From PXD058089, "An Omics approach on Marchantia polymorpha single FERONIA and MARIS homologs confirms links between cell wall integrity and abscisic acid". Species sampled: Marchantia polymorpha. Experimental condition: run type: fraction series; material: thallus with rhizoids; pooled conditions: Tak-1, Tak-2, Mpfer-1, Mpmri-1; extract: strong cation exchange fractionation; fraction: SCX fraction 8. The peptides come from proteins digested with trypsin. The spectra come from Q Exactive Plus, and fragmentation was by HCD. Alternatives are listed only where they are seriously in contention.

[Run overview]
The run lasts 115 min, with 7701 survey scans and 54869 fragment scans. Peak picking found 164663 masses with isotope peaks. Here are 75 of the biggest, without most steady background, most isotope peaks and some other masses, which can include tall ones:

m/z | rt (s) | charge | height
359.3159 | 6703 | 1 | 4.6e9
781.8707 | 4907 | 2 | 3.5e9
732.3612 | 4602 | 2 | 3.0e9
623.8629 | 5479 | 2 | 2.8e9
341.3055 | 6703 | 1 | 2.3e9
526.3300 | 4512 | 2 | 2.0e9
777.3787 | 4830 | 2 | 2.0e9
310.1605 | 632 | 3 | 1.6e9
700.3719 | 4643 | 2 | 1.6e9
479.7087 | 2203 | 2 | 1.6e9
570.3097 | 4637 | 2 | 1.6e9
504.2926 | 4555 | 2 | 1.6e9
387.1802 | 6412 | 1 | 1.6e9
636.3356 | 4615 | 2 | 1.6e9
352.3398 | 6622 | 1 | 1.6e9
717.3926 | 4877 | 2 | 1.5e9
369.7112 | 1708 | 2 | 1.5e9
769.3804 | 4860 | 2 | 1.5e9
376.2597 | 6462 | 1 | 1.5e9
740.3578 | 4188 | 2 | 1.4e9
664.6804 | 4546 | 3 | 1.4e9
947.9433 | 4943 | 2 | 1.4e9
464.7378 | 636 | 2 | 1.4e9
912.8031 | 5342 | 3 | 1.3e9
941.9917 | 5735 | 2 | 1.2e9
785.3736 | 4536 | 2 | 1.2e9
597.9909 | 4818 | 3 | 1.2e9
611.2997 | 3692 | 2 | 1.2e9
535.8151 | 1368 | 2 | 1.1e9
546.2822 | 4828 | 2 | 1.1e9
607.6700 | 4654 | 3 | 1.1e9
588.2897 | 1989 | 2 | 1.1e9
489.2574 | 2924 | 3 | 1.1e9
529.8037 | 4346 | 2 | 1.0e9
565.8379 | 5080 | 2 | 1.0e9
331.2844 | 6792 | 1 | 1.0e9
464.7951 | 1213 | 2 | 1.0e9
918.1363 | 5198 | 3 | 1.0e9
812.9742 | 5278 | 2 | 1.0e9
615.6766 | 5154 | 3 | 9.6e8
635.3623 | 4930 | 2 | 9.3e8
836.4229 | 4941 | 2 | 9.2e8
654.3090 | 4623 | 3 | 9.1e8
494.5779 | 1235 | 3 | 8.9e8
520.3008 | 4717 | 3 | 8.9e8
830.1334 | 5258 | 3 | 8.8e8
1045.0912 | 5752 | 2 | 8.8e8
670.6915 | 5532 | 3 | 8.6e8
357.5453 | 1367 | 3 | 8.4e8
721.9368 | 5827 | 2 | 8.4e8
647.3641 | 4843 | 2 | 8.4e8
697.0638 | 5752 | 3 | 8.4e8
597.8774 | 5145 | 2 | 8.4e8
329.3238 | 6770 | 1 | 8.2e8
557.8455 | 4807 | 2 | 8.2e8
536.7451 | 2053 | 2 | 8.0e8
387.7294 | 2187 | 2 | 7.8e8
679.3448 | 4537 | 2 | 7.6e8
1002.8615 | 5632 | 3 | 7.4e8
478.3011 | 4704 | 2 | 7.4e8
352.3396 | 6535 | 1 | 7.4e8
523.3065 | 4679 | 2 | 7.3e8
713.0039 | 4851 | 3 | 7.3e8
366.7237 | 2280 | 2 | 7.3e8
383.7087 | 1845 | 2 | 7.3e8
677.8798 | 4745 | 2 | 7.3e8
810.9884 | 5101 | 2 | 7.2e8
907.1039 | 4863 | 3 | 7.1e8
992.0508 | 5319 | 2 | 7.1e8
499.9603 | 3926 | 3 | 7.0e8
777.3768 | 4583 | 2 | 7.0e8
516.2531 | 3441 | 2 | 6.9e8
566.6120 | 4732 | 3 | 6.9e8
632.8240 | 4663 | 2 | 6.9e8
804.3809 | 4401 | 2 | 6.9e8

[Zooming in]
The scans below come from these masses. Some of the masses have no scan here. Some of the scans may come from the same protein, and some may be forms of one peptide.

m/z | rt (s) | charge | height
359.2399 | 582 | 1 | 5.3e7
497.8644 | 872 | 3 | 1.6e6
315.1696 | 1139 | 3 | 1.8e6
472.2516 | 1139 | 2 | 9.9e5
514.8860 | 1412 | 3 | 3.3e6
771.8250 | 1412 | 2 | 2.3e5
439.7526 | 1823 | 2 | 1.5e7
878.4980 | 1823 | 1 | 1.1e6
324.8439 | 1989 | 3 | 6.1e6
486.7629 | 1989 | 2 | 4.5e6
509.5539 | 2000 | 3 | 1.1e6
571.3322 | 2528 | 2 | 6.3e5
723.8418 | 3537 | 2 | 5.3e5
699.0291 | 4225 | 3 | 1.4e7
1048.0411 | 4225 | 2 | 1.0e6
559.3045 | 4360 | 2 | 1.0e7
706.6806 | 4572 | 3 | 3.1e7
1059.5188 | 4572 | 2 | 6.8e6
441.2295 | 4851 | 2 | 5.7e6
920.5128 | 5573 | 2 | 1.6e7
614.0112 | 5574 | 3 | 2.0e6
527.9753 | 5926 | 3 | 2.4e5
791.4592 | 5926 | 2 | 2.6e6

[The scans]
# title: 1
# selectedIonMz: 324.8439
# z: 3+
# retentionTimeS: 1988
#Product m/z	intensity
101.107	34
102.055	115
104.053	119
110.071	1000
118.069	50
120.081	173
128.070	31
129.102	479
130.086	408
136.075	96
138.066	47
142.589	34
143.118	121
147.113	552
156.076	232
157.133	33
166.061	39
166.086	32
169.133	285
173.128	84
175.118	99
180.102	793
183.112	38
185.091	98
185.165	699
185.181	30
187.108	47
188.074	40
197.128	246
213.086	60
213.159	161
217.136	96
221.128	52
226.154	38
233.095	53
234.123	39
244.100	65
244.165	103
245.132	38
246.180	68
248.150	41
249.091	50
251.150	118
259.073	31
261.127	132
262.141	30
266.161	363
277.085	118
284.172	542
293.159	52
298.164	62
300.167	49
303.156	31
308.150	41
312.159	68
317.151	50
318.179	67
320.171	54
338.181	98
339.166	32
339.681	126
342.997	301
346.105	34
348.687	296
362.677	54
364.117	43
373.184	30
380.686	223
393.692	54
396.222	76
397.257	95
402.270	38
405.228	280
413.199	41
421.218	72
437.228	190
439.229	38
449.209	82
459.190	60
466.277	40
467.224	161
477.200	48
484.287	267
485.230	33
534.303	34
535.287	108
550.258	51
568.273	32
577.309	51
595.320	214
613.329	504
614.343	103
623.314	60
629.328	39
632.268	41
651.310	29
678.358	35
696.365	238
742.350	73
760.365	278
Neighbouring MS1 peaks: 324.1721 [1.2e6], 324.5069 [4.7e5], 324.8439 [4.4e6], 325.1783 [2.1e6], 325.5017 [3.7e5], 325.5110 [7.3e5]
Ranked matches:
* VLM[+15.9949]ESIHK: confident
Assigned peaks:
| m/z | ion |
|---|---|
| 147.11 | y1 +K |
| 284.17 | y2 +H |
| 142.59 | y2++ |
| 397.26 | y3 +I |
| 484.29 | y4 +S |
| 613.33 | y5 +E |
| 760.37 | y6 +M[+15.9949] |
| 380.69 | y6++ |
| 437.23 | y7++ +L |
| 213.16 | b2 +VL |
| 129.10 | y1-H2O |
| 130.09 | y1-NH3 |
| 266.16 | y2-H2O |
| 466.28 | y4-H2O |
| 595.32 | y5-H2O |
| 298.16 | y5-H2O++ |
| 696.37 | y6-CH4SO |
| 742.35 | y6-H2O |
| 348.69 | y6-CH4SO++ |
| 405.23 | y7-CH4SO++ |
| 185.17 | a2 |
| 249.09 | internal M[+15.9949]E-CO |
| 251.15 | internal IH |
| 259.07 | internal M[+15.9949]E-H2O |
| 261.13 | internal LM[+15.9949] |
| 277.09 | internal M[+15.9949]E |
| 320.17 | internal SIH-H2O |
| 338.18 | internal SIH |
| 346.11 | internal M[+15.9949]ES-H2O |
| 364.12 | internal M[+15.9949]ES |
| 467.22 | internal ESIH |
| 477.20 | internal LM[+15.9949]ES |
| 101.11 | immonium K |
| 102.06 | immonium E |
| 104.05 | immonium M |
| 110.07 | immonium H |

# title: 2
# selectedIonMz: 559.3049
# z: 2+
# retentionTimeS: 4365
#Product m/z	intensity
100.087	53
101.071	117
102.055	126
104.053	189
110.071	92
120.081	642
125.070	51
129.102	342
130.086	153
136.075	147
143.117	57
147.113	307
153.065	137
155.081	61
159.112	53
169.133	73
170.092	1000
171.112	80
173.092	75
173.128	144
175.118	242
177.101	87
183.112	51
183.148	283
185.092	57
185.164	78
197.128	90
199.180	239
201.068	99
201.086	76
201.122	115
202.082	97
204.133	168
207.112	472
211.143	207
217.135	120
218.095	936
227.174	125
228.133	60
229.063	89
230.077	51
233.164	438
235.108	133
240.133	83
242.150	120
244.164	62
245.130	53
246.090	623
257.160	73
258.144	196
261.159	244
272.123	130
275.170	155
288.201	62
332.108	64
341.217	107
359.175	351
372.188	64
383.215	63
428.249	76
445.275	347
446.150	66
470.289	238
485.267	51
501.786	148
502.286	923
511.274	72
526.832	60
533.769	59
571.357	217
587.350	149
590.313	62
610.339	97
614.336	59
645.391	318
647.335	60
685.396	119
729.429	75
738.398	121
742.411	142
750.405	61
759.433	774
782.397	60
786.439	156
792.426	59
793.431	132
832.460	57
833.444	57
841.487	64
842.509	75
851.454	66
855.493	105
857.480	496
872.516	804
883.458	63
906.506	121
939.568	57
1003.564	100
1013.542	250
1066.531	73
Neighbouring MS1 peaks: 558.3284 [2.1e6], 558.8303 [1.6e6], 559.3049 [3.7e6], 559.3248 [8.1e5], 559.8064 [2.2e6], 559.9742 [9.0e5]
Ranked matches:
* NMLNSLGLQK: confident
Assigned peaks:
| m/z | ion |
|---|---|
| 147.11 | y1 +K |
| 275.17 | y2 +Q |
| 445.28 | y4 +GL |
| 645.39 | y6 +SL |
| 759.43 | y7 +N |
| 872.52 | y8 +L |
| 1003.56 | y9 +M |
| 502.29 | y9++ |
| 246.09 | b2 +NM |
| 359.18 | b3 +L |
| 129.10 | y1-H2O |
| 130.09 | y1-NH3 |
| 257.16 | y2-H2O |
| 258.14 | y2-NH3 |
| 428.25 | y4-NH3 |
| 742.41 | y7-NH3 |
| 855.49 | y8-NH3 |
| 229.06 | b2-NH3 |
| 218.10 | a2 |
| 372.19 | internal NSLG |
| 101.07 | immonium Q |
| 104.05 | immonium M |

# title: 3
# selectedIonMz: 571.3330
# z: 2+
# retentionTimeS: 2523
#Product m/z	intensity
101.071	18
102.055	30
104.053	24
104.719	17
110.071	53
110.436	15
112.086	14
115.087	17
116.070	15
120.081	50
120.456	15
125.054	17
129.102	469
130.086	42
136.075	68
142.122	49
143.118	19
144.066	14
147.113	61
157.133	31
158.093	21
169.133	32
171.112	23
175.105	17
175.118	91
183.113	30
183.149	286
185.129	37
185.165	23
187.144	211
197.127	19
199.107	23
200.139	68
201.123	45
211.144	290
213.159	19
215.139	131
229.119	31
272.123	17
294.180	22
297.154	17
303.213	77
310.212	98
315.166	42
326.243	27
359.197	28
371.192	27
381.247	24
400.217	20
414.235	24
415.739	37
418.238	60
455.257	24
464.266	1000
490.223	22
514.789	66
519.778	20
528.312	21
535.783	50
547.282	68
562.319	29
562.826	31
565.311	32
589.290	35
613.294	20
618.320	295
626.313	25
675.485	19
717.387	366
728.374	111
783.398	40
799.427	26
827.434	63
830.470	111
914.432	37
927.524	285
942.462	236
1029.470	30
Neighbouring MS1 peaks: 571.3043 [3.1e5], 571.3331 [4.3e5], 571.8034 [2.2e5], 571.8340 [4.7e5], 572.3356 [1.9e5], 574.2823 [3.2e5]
Ranked matches:
* LTPLVAEDRK: confident
Assigned peaks:
| m/z | ion |
|---|---|
| 147.11 | y1 +K |
| 303.21 | y2 +R |
| 418.24 | y3 +D |
| 547.28 | y4 +E |
| 618.32 | y5 +A |
| 717.39 | y6 +V |
| 359.20 | y6++ |
| 830.47 | y7 +L |
| 415.74 | y7++ |
| 927.52 | y8 +P |
| 464.27 | y8++ |
| 514.79 | y9++ +T |
| 215.14 | b2 +LT |
| 129.10 | y1-H2O |
| 130.09 | y1-NH3 |
| 455.26 | y8-H2O++ |
| 197.13 | b2-H2O |
| 294.18 | b3-H2O |
| 187.14 | a2 |
| 143.12 | internal VA-CO |
| 171.11 | internal VA |
| 183.15 | internal PL-CO |
| 185.17 | internal LV-CO |
| 199.11 | internal TP |
| 211.14 | internal PL |
| 213.16 | internal LV |
| 310.21 | internal PLV |
| 381.25 | internal PLVA |
| 102.06 | immonium E |
| 112.09 | immonium R-NH3 |

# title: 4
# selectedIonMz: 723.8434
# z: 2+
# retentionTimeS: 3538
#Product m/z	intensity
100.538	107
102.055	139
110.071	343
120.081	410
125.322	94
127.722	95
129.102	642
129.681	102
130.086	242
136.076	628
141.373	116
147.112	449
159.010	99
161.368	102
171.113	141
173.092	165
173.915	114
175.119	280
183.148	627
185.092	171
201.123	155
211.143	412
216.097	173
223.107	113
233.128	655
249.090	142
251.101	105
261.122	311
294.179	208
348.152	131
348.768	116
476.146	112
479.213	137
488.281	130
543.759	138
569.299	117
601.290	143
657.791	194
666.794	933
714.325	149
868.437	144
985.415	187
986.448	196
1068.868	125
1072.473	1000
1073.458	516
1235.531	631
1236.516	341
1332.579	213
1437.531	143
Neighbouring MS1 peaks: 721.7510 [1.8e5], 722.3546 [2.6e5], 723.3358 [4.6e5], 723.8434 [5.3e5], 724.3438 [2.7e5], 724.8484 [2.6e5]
Ranked matches: not identified

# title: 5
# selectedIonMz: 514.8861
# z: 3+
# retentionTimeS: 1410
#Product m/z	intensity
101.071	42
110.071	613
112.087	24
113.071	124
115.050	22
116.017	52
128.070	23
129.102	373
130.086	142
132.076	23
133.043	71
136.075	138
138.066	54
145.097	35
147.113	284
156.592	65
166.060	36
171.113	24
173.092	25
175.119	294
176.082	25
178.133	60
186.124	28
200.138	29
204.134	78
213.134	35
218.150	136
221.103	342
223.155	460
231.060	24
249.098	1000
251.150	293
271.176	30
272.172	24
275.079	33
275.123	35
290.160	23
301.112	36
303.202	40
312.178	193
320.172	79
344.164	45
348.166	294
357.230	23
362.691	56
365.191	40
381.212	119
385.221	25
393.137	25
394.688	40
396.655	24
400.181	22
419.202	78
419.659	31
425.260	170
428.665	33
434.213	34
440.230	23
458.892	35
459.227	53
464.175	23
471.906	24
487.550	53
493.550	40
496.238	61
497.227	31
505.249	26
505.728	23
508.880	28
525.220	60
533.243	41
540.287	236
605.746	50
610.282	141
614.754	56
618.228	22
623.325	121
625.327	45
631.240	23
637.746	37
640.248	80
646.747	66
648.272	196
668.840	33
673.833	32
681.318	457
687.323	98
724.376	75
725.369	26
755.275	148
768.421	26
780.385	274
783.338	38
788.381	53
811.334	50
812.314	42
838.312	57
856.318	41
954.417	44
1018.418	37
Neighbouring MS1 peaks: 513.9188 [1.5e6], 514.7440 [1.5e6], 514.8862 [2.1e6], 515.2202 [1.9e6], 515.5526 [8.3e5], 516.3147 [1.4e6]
Ranked matches:
* HIGGC[+57.0215]DDTM[+15.9949]DLHR: confident
Assigned peaks:
| m/z | ion |
|---|---|
| 175.12 | y1 +R |
| 312.18 | y2 +H |
| 156.59 | y2++ |
| 425.26 | y3 +L |
| 213.13 | y3++ |
| 540.29 | y4 +D |
| 687.32 | y5 +M[+15.9949] |
| 344.16 | y5++ |
| 394.69 | y6++ +T |
| 1018.42 | y8 +DD |
| 646.75 | y11++ +GGC[+57.0215] |
| 251.15 | b2 +HI |
| 365.19 | b4 +GG |
| 525.22 | b5 +C[+57.0215] |
| 640.25 | b6 +D |
| 755.28 | b7 +D |
| 856.32 | b8 +T |
| 428.67 | b8++ |
| 623.33 | y5-CH4SO |
| 362.69 | y6-CH4SO++ |
| 614.75 | y11-CH4SO++ |
| 637.75 | y11-H2O++ |
| 290.16 | b3-H2O |
| 838.31 | b8-H2O |
| 419.66 | b8-H2O++ |
| 223.16 | a2 |
| 497.23 | a5 |
| 493.55 | parent-CH4SO+++ |
| 508.88 | parent-H2O+++ |
| 275.08 | internal GGC[+57.0215] |
| 110.07 | immonium H |
| 112.09 | immonium R-NH3 |
| 133.04 | immonium C(cam) |

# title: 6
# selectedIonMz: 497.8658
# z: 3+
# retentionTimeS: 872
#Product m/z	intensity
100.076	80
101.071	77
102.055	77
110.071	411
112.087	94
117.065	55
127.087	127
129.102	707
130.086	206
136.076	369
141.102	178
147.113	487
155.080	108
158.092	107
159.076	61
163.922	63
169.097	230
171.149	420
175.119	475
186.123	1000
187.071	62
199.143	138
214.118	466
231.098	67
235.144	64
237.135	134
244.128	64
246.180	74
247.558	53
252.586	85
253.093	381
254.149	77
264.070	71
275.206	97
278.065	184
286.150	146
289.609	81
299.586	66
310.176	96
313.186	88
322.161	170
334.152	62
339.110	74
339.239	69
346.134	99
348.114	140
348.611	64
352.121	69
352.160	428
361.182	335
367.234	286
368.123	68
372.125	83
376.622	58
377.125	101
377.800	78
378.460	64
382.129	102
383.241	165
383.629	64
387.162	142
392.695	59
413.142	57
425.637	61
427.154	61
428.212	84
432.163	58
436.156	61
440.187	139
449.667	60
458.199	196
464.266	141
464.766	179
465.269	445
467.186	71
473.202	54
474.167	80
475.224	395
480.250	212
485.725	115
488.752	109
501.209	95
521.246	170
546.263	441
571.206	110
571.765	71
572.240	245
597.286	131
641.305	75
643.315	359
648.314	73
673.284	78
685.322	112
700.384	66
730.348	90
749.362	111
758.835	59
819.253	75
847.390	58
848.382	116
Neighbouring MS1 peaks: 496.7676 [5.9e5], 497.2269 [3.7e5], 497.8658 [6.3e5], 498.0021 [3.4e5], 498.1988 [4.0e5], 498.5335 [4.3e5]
Ranked matches: unknown

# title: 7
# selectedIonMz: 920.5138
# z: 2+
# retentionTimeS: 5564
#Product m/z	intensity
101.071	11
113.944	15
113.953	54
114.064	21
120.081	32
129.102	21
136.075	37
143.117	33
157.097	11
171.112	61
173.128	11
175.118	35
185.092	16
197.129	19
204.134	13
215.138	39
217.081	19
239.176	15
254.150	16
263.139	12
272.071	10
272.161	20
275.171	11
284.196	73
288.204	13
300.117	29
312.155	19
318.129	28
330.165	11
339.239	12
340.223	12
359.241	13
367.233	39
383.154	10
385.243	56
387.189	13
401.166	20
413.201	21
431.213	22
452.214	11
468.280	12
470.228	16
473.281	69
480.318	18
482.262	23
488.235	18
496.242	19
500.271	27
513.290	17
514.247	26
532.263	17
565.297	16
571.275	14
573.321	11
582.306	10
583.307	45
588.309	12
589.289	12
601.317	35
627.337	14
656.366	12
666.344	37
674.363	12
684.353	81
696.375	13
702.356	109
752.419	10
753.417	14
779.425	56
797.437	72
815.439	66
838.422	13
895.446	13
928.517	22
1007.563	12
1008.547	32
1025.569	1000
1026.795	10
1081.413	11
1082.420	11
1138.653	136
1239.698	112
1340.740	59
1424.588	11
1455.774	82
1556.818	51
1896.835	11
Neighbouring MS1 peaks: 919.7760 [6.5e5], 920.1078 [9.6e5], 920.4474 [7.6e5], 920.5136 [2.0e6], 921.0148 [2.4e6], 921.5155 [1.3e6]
Ranked matches:
* GLLTDTTLPLLNDNALR: confident
Assigned peaks:
| m/z | ion |
|---|---|
| 175.12 | y1 +R |
| 288.20 | y2 +L |
| 359.24 | y3 +A |
| 473.28 | y4 +N |
| 588.31 | y5 +D |
| 928.52 | y8 +LLN |
| 513.29 | y9++ +P |
| 1239.70 | y11 +TL |
| 1340.74 | y12 +T |
| 1455.77 | y13 +D |
| 1556.82 | y14 +T |
| 171.11 | b2 +GL |
| 284.20 | b3 +L |
| 385.24 | b4 +T |
| 500.27 | b5 +D |
| 601.32 | b6 +T |
| 702.36 | b7 +T |
| 815.44 | b8 +L |
| 1025.57 | b10 +PL |
| 1138.65 | b11 +L |
| 571.28 | y5-NH3 |
| 1008.55 | y9-NH3 |
| 367.23 | b4-H2O |
| 482.26 | b5-H2O |
| 583.31 | b6-H2O |
| 684.35 | b7-H2O |
| 797.44 | b8-H2O |
| 1007.56 | b10-H2O |
| 143.12 | a2 |
| 573.32 | a6 |
| 197.13 | internal LT-H2O |
| 215.14 | internal LT |
| 217.08 | internal TD |
| 300.12 | internal TDT-H2O |
| 312.16 | internal LTD-H2O |
| 318.13 | internal TDT |
| 330.17 | internal LTD |
| 431.21 | internal LTDT |

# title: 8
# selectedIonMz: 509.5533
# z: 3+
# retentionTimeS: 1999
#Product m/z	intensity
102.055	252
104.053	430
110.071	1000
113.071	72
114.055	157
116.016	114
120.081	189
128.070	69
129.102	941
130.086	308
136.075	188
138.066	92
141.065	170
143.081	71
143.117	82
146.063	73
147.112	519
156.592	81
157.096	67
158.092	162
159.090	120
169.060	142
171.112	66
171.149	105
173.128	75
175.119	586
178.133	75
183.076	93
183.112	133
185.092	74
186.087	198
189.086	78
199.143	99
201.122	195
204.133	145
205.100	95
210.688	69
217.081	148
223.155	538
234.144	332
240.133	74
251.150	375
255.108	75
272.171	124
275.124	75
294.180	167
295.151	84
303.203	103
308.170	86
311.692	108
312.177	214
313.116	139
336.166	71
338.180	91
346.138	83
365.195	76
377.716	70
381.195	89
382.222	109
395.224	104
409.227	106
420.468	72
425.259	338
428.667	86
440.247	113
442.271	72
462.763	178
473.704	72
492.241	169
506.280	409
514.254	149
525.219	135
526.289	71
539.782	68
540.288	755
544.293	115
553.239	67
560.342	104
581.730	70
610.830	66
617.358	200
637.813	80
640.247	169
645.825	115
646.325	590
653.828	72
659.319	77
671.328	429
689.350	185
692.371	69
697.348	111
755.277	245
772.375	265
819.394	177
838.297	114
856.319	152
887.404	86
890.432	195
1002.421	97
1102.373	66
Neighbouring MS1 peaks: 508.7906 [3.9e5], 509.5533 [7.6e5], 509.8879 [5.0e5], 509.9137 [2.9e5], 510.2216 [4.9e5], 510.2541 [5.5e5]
Compared with scan 5, this peptide measures about 16.00 Da lighter. The peaks in common include that scan's b7, b8, b8++, y1, y2, y2++, y3 and y4. Shifted by that mass, divided by the ion's charge: scan 5's y5 to 671.33, y5++ to 336.17, y8 to 1002.42.
Ranked matches:
* HIGGC[+57.0215]DDTMDLHR: confident
Assigned peaks:
| m/z | ion |
|---|---|
| 175.12 | y1 +R |
| 312.18 | y2 +H |
| 156.59 | y2++ |
| 425.26 | y3 +L |
| 540.29 | y4 +D |
| 671.33 | y5 +M |
| 336.17 | y5++ |
| 772.38 | y6 +T |
| 887.40 | y7 +D |
| 1002.42 | y8 +D |
| 581.73 | y9++ +C[+57.0215] |
| 251.15 | b2 +HI |
| 308.17 | b3 +G |
| 365.20 | b4 +G |
| 525.22 | b5 +C[+57.0215] |
| 640.25 | b6 +D |
| 755.28 | b7 +D |
| 856.32 | b8 +T |
| 428.67 | b8++ |
| 1102.37 | b10 +MD |
| 158.09 | y1-NH3 |
| 295.15 | y2-NH3 |
| 223.16 | a2 |
| 104.05 | immonium M |
| 110.07 | immonium H |

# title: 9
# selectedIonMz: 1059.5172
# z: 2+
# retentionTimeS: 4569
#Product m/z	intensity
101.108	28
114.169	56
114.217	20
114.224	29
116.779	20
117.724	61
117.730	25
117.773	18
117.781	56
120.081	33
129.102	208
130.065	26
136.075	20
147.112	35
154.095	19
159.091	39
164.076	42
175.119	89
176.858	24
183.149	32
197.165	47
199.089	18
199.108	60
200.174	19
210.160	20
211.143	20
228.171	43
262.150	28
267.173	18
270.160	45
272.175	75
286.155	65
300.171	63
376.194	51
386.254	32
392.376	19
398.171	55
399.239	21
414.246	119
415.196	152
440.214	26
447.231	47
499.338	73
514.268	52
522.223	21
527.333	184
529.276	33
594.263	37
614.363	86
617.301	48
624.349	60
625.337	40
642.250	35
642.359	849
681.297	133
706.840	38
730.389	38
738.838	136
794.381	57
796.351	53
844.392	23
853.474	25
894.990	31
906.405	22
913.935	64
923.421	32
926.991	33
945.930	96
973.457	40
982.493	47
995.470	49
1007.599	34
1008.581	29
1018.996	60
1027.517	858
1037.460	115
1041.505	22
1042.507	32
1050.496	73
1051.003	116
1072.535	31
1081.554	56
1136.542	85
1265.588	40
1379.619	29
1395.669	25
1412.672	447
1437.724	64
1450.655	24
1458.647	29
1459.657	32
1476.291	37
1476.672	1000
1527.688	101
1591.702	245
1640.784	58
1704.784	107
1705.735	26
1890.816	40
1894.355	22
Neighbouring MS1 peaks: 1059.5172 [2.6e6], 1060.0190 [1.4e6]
Ranked matches:
* KVWLDPNEVNEISM[+15.9949]ANSR: confident
Assigned peaks:
| m/z | ion |
|---|---|
| 175.12 | y1 +R |
| 262.15 | y2 +S |
| 376.19 | y3 +N |
| 447.23 | y4 +A |
| 594.26 | y5 +M[+15.9949] |
| 681.30 | y6 +S |
| 794.38 | y7 +I |
| 923.42 | y8 +E |
| 1037.46 | y9 +N |
| 1136.54 | y10 +V |
| 1265.59 | y11 +E |
| 1379.62 | y12 +N |
| 1476.67 | y13 +P |
| 738.84 | y13++ |
| 1591.70 | y14 +D |
| 796.35 | y14++ |
| 1704.78 | y15 +L |
| 945.93 | y16++ +W |
| 995.47 | y17++ +V |
| 228.17 | b2 +KV |
| 414.25 | b3 +W |
| 527.33 | b4 +L |
| 642.36 | b5 +D |
| 982.49 | b8 +PNE |
| 1081.55 | b9 +V |
| 1437.72 | b12 +NEI |
| 617.30 | y6-CH4SO |
| 906.41 | y8-NH3 |
| 1072.54 | y10-CH4SO |
| 1412.67 | y13-CH4SO |
| 1458.65 | y13-H2O |
| 1459.66 | y13-NH3 |
| 706.84 | y13-CH4SO++ |
| 1640.78 | y15-CH4SO |
| 844.39 | y15-NH3++ |
| 913.94 | y16-CH4SO++ |
| 210.16 | b2-H2O |
| 211.14 | b2-NH3 |
| 624.35 | b5-H2O |
| 625.34 | b5-NH3 |
| 101.11 | a1 |
| 200.17 | a2 |
| 386.25 | a3 |
| 499.34 | a4 |
| 614.36 | a5 |
| 1027.52 | parent-CH4SO++ |
| 1050.50 | parent-H2O++ |
| 1051.00 | parent-NH3++ |
| 272.18 | internal WL-CO |
| 286.16 | internal VW |
| 300.17 | internal WL |
| 399.24 | internal VWL |
| 415.20 | internal WLD |
| 440.21 | internal LDPN |
| 514.27 | internal VWLD |
| 159.09 | immonium W |

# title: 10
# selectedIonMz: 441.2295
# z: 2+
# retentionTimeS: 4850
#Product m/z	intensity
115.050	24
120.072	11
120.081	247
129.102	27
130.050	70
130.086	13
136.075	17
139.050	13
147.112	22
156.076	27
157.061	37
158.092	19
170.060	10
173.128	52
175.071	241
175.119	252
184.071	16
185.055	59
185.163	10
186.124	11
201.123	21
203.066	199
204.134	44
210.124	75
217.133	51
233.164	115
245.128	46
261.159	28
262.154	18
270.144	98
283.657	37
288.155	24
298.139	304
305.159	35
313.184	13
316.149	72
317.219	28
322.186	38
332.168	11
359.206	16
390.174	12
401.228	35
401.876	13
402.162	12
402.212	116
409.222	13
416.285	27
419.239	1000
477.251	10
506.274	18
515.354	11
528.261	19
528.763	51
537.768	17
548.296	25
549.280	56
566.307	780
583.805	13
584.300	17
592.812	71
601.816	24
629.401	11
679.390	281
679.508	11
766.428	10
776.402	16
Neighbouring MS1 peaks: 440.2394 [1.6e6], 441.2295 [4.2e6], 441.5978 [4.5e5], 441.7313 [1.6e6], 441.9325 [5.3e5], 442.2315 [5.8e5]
Ranked matches:
* DSLFPFR: confident
Assigned peaks:
| m/z | ion |
|---|---|
| 175.12 | y1 +R |
| 322.19 | y2 +F |
| 419.24 | y3 +P |
| 566.31 | y4 +F |
| 283.66 | y4++ |
| 679.39 | y5 +L |
| 766.43 | y6 +S |
| 203.07 | b2 +DS |
| 316.15 | b3 +L |
| 158.09 | y1-NH3 |
| 305.16 | y2-NH3 |
| 401.23 | y3-H2O |
| 402.21 | y3-NH3 |
| 548.30 | y4-H2O |
| 549.28 | y4-NH3 |
| 185.06 | b2-H2O |
| 298.14 | b3-H2O |
| 175.07 | a2 |
| 288.16 | a3 |
| 173.13 | internal SL-CO |
| 201.12 | internal SL |
| 217.13 | internal FP-CO |
| 233.16 | internal LF-CO |
| 245.13 | internal FP |
| 261.16 | internal LF |
| 120.08 | immonium F |

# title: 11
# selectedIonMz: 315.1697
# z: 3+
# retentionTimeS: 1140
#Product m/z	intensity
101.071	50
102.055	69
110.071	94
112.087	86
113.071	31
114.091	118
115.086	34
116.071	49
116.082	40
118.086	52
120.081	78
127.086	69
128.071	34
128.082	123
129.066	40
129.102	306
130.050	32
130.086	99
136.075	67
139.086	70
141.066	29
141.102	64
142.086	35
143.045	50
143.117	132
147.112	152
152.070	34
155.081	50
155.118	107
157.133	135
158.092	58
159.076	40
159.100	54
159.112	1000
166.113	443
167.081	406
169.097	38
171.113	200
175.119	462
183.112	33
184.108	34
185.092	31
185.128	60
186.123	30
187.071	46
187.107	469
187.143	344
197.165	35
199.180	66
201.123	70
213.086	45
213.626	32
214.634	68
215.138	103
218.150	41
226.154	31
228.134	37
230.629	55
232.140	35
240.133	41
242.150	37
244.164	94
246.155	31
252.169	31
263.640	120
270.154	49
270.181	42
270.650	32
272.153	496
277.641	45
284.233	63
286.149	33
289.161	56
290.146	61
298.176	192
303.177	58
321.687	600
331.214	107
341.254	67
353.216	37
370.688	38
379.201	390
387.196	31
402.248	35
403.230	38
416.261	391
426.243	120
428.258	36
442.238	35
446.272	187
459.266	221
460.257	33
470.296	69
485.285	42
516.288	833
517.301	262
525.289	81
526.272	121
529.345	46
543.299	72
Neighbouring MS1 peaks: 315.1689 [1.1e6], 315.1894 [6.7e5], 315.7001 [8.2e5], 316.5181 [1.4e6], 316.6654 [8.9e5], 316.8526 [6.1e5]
Ranked matches:
* SVDVPDRR: confident
Assigned peaks:
| m/z | ion |
|---|---|
| 175.12 | y1 +R |
| 166.11 | y2++ +R |
| 543.30 | y4 +PD |
| 272.15 | y4++ |
| 321.69 | y5++ +V |
| 379.20 | y6++ +D |
| 187.11 | b2 +SV |
| 158.09 | y1-NH3 |
| 525.29 | y4-H2O |
| 526.27 | y4-NH3 |
| 263.64 | y4-NH3++ |
| 370.69 | y6-NH3++ |
| 169.10 | b2-H2O |
| 159.11 | a2 |
| 112.09 | immonium R-NH3 |

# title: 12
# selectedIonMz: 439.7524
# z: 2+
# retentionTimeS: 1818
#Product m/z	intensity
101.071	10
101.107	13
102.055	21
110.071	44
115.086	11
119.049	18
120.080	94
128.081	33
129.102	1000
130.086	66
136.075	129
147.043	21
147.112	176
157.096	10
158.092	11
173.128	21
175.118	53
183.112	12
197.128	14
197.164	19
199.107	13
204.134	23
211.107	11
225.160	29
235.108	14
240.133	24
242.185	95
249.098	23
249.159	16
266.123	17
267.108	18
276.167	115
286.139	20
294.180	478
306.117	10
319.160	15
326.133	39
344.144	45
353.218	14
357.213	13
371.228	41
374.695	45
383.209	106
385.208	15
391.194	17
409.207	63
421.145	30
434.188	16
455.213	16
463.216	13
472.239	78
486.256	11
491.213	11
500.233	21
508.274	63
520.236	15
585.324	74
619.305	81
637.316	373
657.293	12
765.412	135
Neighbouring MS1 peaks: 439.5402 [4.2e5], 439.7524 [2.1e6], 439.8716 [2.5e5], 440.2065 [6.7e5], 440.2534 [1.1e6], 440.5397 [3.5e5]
Ranked matches:
* LKEVDFK: confident
Assigned peaks:
| m/z | ion |
|---|---|
| 147.11 | y1 +K |
| 294.18 | y2 +F |
| 409.21 | y3 +D |
| 508.27 | y4 +V |
| 637.32 | y5 +E |
| 319.16 | y5++ |
| 765.41 | y6 +K |
| 383.21 | y6++ |
| 242.19 | b2 +LK |
| 371.23 | b3 +E |
| 585.32 | b5 +VD |
| 129.10 | y1-H2O |
| 130.09 | y1-NH3 |
| 391.19 | y3-H2O |
| 619.31 | y5-H2O |
| 374.70 | y6-NH3++ |
| 225.16 | b2-NH3 |
| 353.22 | b3-H2O |
| 326.13 | internal EVD-H2O |
| 344.14 | internal EVD |
| 357.21 | internal KEV |
| 472.24 | internal KEVD |
| 491.21 | internal EVDF |
| 101.11 | immonium K |
| 102.06 | immonium E |
| 120.08 | immonium F |

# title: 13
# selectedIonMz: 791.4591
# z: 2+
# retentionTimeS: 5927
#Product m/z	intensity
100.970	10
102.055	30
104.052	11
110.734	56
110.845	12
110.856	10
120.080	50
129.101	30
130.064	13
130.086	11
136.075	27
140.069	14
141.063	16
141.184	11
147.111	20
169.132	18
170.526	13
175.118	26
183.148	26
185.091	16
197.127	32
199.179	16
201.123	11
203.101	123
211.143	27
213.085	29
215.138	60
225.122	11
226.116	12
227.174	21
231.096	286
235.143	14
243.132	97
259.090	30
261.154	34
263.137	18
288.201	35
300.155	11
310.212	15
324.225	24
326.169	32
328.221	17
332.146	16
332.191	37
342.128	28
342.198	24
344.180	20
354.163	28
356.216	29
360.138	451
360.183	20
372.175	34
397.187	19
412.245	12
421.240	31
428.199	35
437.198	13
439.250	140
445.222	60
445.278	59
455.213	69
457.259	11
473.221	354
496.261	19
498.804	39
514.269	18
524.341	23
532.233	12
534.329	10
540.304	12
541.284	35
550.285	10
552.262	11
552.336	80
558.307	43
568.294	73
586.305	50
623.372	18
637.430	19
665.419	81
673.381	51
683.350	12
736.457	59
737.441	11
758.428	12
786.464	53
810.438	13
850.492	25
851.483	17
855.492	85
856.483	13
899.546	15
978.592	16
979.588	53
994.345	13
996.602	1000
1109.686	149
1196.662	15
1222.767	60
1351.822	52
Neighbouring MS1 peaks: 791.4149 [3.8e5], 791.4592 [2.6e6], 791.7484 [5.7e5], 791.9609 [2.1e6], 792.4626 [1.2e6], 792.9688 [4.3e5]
Ranked matches:
* TEELLPLLDILANK: confident
Assigned peaks:
| m/z | ion |
|---|---|
| 147.11 | y1 +K |
| 261.15 | y2 +N |
| 332.19 | y3 +A |
| 445.28 | y4 +L |
| 673.38 | y6 +DI |
| 786.46 | y7 +L |
| 899.55 | y8 +L |
| 996.60 | y9 +P |
| 498.80 | y9++ |
| 1109.69 | y10 +L |
| 1222.77 | y11 +L |
| 1351.82 | y12 +E |
| 231.10 | b2 +TE |
| 360.14 | b3 +E |
| 473.22 | b4 +L |
| 586.31 | b5 +L |
| 683.35 | b6 +P |
| 129.10 | y1-H2O |
| 130.09 | y1-NH3 |
| 978.59 | y9-H2O |
| 213.09 | b2-H2O |
| 342.13 | b3-H2O |
| 455.21 | b4-H2O |
| 568.29 | b5-H2O |
| 203.10 | a2 |
| 332.15 | a3 |
| 558.31 | a5 |
| 183.15 | internal LP-CO |
| 199.18 | internal LL-CO |
| 211.14 | internal LP |
| 215.14 | internal EL-CO |
| 225.12 | internal EL-H2O |
| 227.17 | internal LL |
| 243.13 | internal EL |
| 259.09 | internal EE |
| 324.23 | internal LLP |
| 342.20 | internal LLD |
| 354.16 | internal EEL-H2O |
| 356.22 | internal ELL |
| 372.18 | internal EEL |
| 439.25 | internal PLLD |
| 552.34 | internal PLLDI |
| 665.42 | internal PLLDIL |
| 102.06 | immonium E |

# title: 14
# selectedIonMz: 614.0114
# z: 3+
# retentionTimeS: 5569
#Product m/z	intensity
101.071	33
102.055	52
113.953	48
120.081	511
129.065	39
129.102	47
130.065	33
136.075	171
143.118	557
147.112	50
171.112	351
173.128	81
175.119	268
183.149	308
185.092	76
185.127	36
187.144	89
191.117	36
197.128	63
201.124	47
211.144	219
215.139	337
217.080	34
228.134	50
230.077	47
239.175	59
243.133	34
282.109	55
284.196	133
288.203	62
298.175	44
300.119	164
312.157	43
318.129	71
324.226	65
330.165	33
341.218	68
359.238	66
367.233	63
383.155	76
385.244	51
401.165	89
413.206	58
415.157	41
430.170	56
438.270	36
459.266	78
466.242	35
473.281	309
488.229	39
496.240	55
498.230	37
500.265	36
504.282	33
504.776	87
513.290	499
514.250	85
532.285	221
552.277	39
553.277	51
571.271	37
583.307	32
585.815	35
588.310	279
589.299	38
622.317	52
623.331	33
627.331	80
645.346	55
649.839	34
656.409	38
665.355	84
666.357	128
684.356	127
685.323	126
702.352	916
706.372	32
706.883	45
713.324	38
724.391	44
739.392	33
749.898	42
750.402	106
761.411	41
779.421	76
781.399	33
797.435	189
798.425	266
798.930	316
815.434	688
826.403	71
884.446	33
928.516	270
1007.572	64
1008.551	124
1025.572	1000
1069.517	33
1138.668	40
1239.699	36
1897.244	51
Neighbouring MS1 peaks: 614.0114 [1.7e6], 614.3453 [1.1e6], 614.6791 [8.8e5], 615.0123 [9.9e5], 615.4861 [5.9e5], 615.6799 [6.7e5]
Same neutral mass as scan 7, in a different charge state and at about the same time. The peaks in common include scan 7's y1, y2, y3, y4, y5, y8, y9++ and y11.
Ranked matches:
* GLLTDTTLPLLNDNALR: confident
Assigned peaks:
| m/z | ion |
|---|---|
| 175.12 | y1 +R |
| 288.20 | y2 +L |
| 359.24 | y3 +A |
| 473.28 | y4 +N |
| 588.31 | y5 +D |
| 702.35 | y6 +N |
| 815.43 | y7 +L |
| 928.52 | y8 +L |
| 513.29 | y9++ +P |
| 1239.70 | y11 +TL |
| 171.11 | b2 +GL |
| 284.20 | b3 +L |
| 385.24 | b4 +T |
| 500.27 | b5 +D |
| 1025.57 | b10 |
| 1138.67 | b11 +L |
| 685.32 | y6-NH3 |
| 1008.55 | y9-NH3 |
| 504.28 | y9-H2O++ |
| 504.78 | y9-NH3++ |
| 367.23 | b4-H2O |
| 583.31 | b6-H2O |
| 684.36 | b7-H2O |
| 797.44 | b8-H2O |
| 1007.57 | b10-H2O |
| 143.12 | a2 |
| 183.15 | internal LP-CO |
| 185.13 | internal AL |
| 187.14 | internal LT-CO |
| 197.13 | internal LT-H2O |
| 211.14 | internal LP |
| 215.14 | internal LT |
| 217.08 | internal TD |
| 228.13 | internal LN |
| 230.08 | internal ND |
| 300.12 | internal TDT-H2O |
| 318.13 | internal TDT |
| 324.23 | internal LPL |
| 330.17 | internal LTD |
| 341.22 | internal LLN |
| 415.16 | internal NDNA |
| 438.27 | internal PLLN |

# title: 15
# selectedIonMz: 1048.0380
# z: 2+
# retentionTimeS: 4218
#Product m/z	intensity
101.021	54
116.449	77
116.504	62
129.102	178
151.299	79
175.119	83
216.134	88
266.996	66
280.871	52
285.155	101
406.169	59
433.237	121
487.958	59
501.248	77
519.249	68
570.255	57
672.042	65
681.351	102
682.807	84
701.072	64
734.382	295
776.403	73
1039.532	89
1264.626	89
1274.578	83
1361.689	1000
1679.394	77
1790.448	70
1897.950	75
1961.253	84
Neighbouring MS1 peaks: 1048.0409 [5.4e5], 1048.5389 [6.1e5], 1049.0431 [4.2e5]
Ranked matches:
* VGQSFSKPPTEDLLYSQAK: probable
Assigned peaks:
| m/z | ion |
|---|---|
| 433.24 | y4 |
| 1264.63 | y11 |
| 1361.69 | y12 +P |
| 681.35 | y12++ |
| 285.16 | b3 +VGQ |
| 519.25 | b5 +SF |
| 734.38 | b7 +SK |
| 501.25 | b5-H2O |
| 129.10 | a2 |
| 1039.53 | parent-NH3++ |
| 216.13 | internal SK |

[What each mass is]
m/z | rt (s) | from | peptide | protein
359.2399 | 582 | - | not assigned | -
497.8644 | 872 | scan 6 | not assigned | -
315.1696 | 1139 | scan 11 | SVDVPDRR | Ankyrin repeat domain-containing protein (A0A176WR35)
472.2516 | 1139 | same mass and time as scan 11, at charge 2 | SVDVPDRR | Ankyrin repeat domain-containing protein (A0A176WR35)
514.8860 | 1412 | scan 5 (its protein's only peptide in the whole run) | HIGGC[+57.0215]DDTM[+15.9949]DLHR | Glutaredoxin domain-containing protein (A0AAF6BJA5) (rests on one peptide)
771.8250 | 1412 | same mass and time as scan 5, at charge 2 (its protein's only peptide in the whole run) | HIGGC[+57.0215]DDTM[+15.9949]DLHR | Glutaredoxin domain-containing protein (A0AAF6BJA5) (rests on one peptide)
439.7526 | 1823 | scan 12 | LKEVDFK | SAM domain-containing protein (A0A176W5G7)
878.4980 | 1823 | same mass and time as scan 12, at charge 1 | LKEVDFK | SAM domain-containing protein (A0A176W5G7)
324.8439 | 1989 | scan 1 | VLM[+15.9949]ESIHK | Ribosomal protein L19 (A0A176W4P0)
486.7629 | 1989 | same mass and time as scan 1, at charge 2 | VLM[+15.9949]ESIHK | Ribosomal protein L19 (A0A176W4P0)
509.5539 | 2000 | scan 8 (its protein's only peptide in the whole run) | HIGGC[+57.0215]DDTMDLHR | Glutaredoxin domain-containing protein (A0AAF6BJA5) (rests on one peptide)
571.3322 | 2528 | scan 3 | LTPLVAEDRK | TCTP domain-containing protein (A0A2R6XB87)
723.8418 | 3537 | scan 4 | not assigned | -
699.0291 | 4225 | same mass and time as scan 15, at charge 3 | VGQSFSKPPTEDLLYSQAK | SAM domain-containing protein (A0A176W5G7)
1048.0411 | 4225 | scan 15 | VGQSFSKPPTEDLLYSQAK | SAM domain-containing protein (A0A176W5G7)
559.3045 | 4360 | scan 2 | NMLNSLGLQK | SAM domain-containing protein (A0A176W5G7)
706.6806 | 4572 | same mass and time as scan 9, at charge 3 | KVWLDPNEVNEISM[+15.9949]ANSR | Ribosomal protein L19 (A0A176W4P0)
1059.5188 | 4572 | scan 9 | KVWLDPNEVNEISM[+15.9949]ANSR | Ribosomal protein L19 (A0A176W4P0)
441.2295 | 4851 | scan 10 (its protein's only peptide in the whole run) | DSLFPFR | Protein YIP (A0A176VQR9) (rests on one peptide)
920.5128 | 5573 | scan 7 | GLLTDTTLPLLNDNALR | SAM domain-containing protein (A0A176W5G7)
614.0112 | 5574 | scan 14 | GLLTDTTLPLLNDNALR | SAM domain-containing protein (A0A176W5G7)
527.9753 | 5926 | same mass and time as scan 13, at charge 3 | TEELLPLLDILANK | Ankyrin repeat domain-containing protein (A0A176WR35)
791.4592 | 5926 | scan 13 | TEELLPLLDILANK | Ankyrin repeat domain-containing protein (A0A176WR35)

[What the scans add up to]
- Scans 1 and 9: 2 peptides of Ribosomal protein L19 (AXG93_1062s1260, A0A176W4P0). These scans cover residues 21-38 and 137-144 of its 206 residues.
- Scans 2, 7, 12, 14 and 15: 4 peptides of SAM domain-containing protein (AXG93_223s1130, A0A176W5G7). These scans cover residues 24-30, 175-203 and 211-227 of its 278 residues.
- Scans 11 and 13: 2 peptides of Ankyrin repeat domain-containing protein (AXG93_2528s1280, A0A176WR35). These scans cover residues 477-484 and 559-572 of its 804 residues.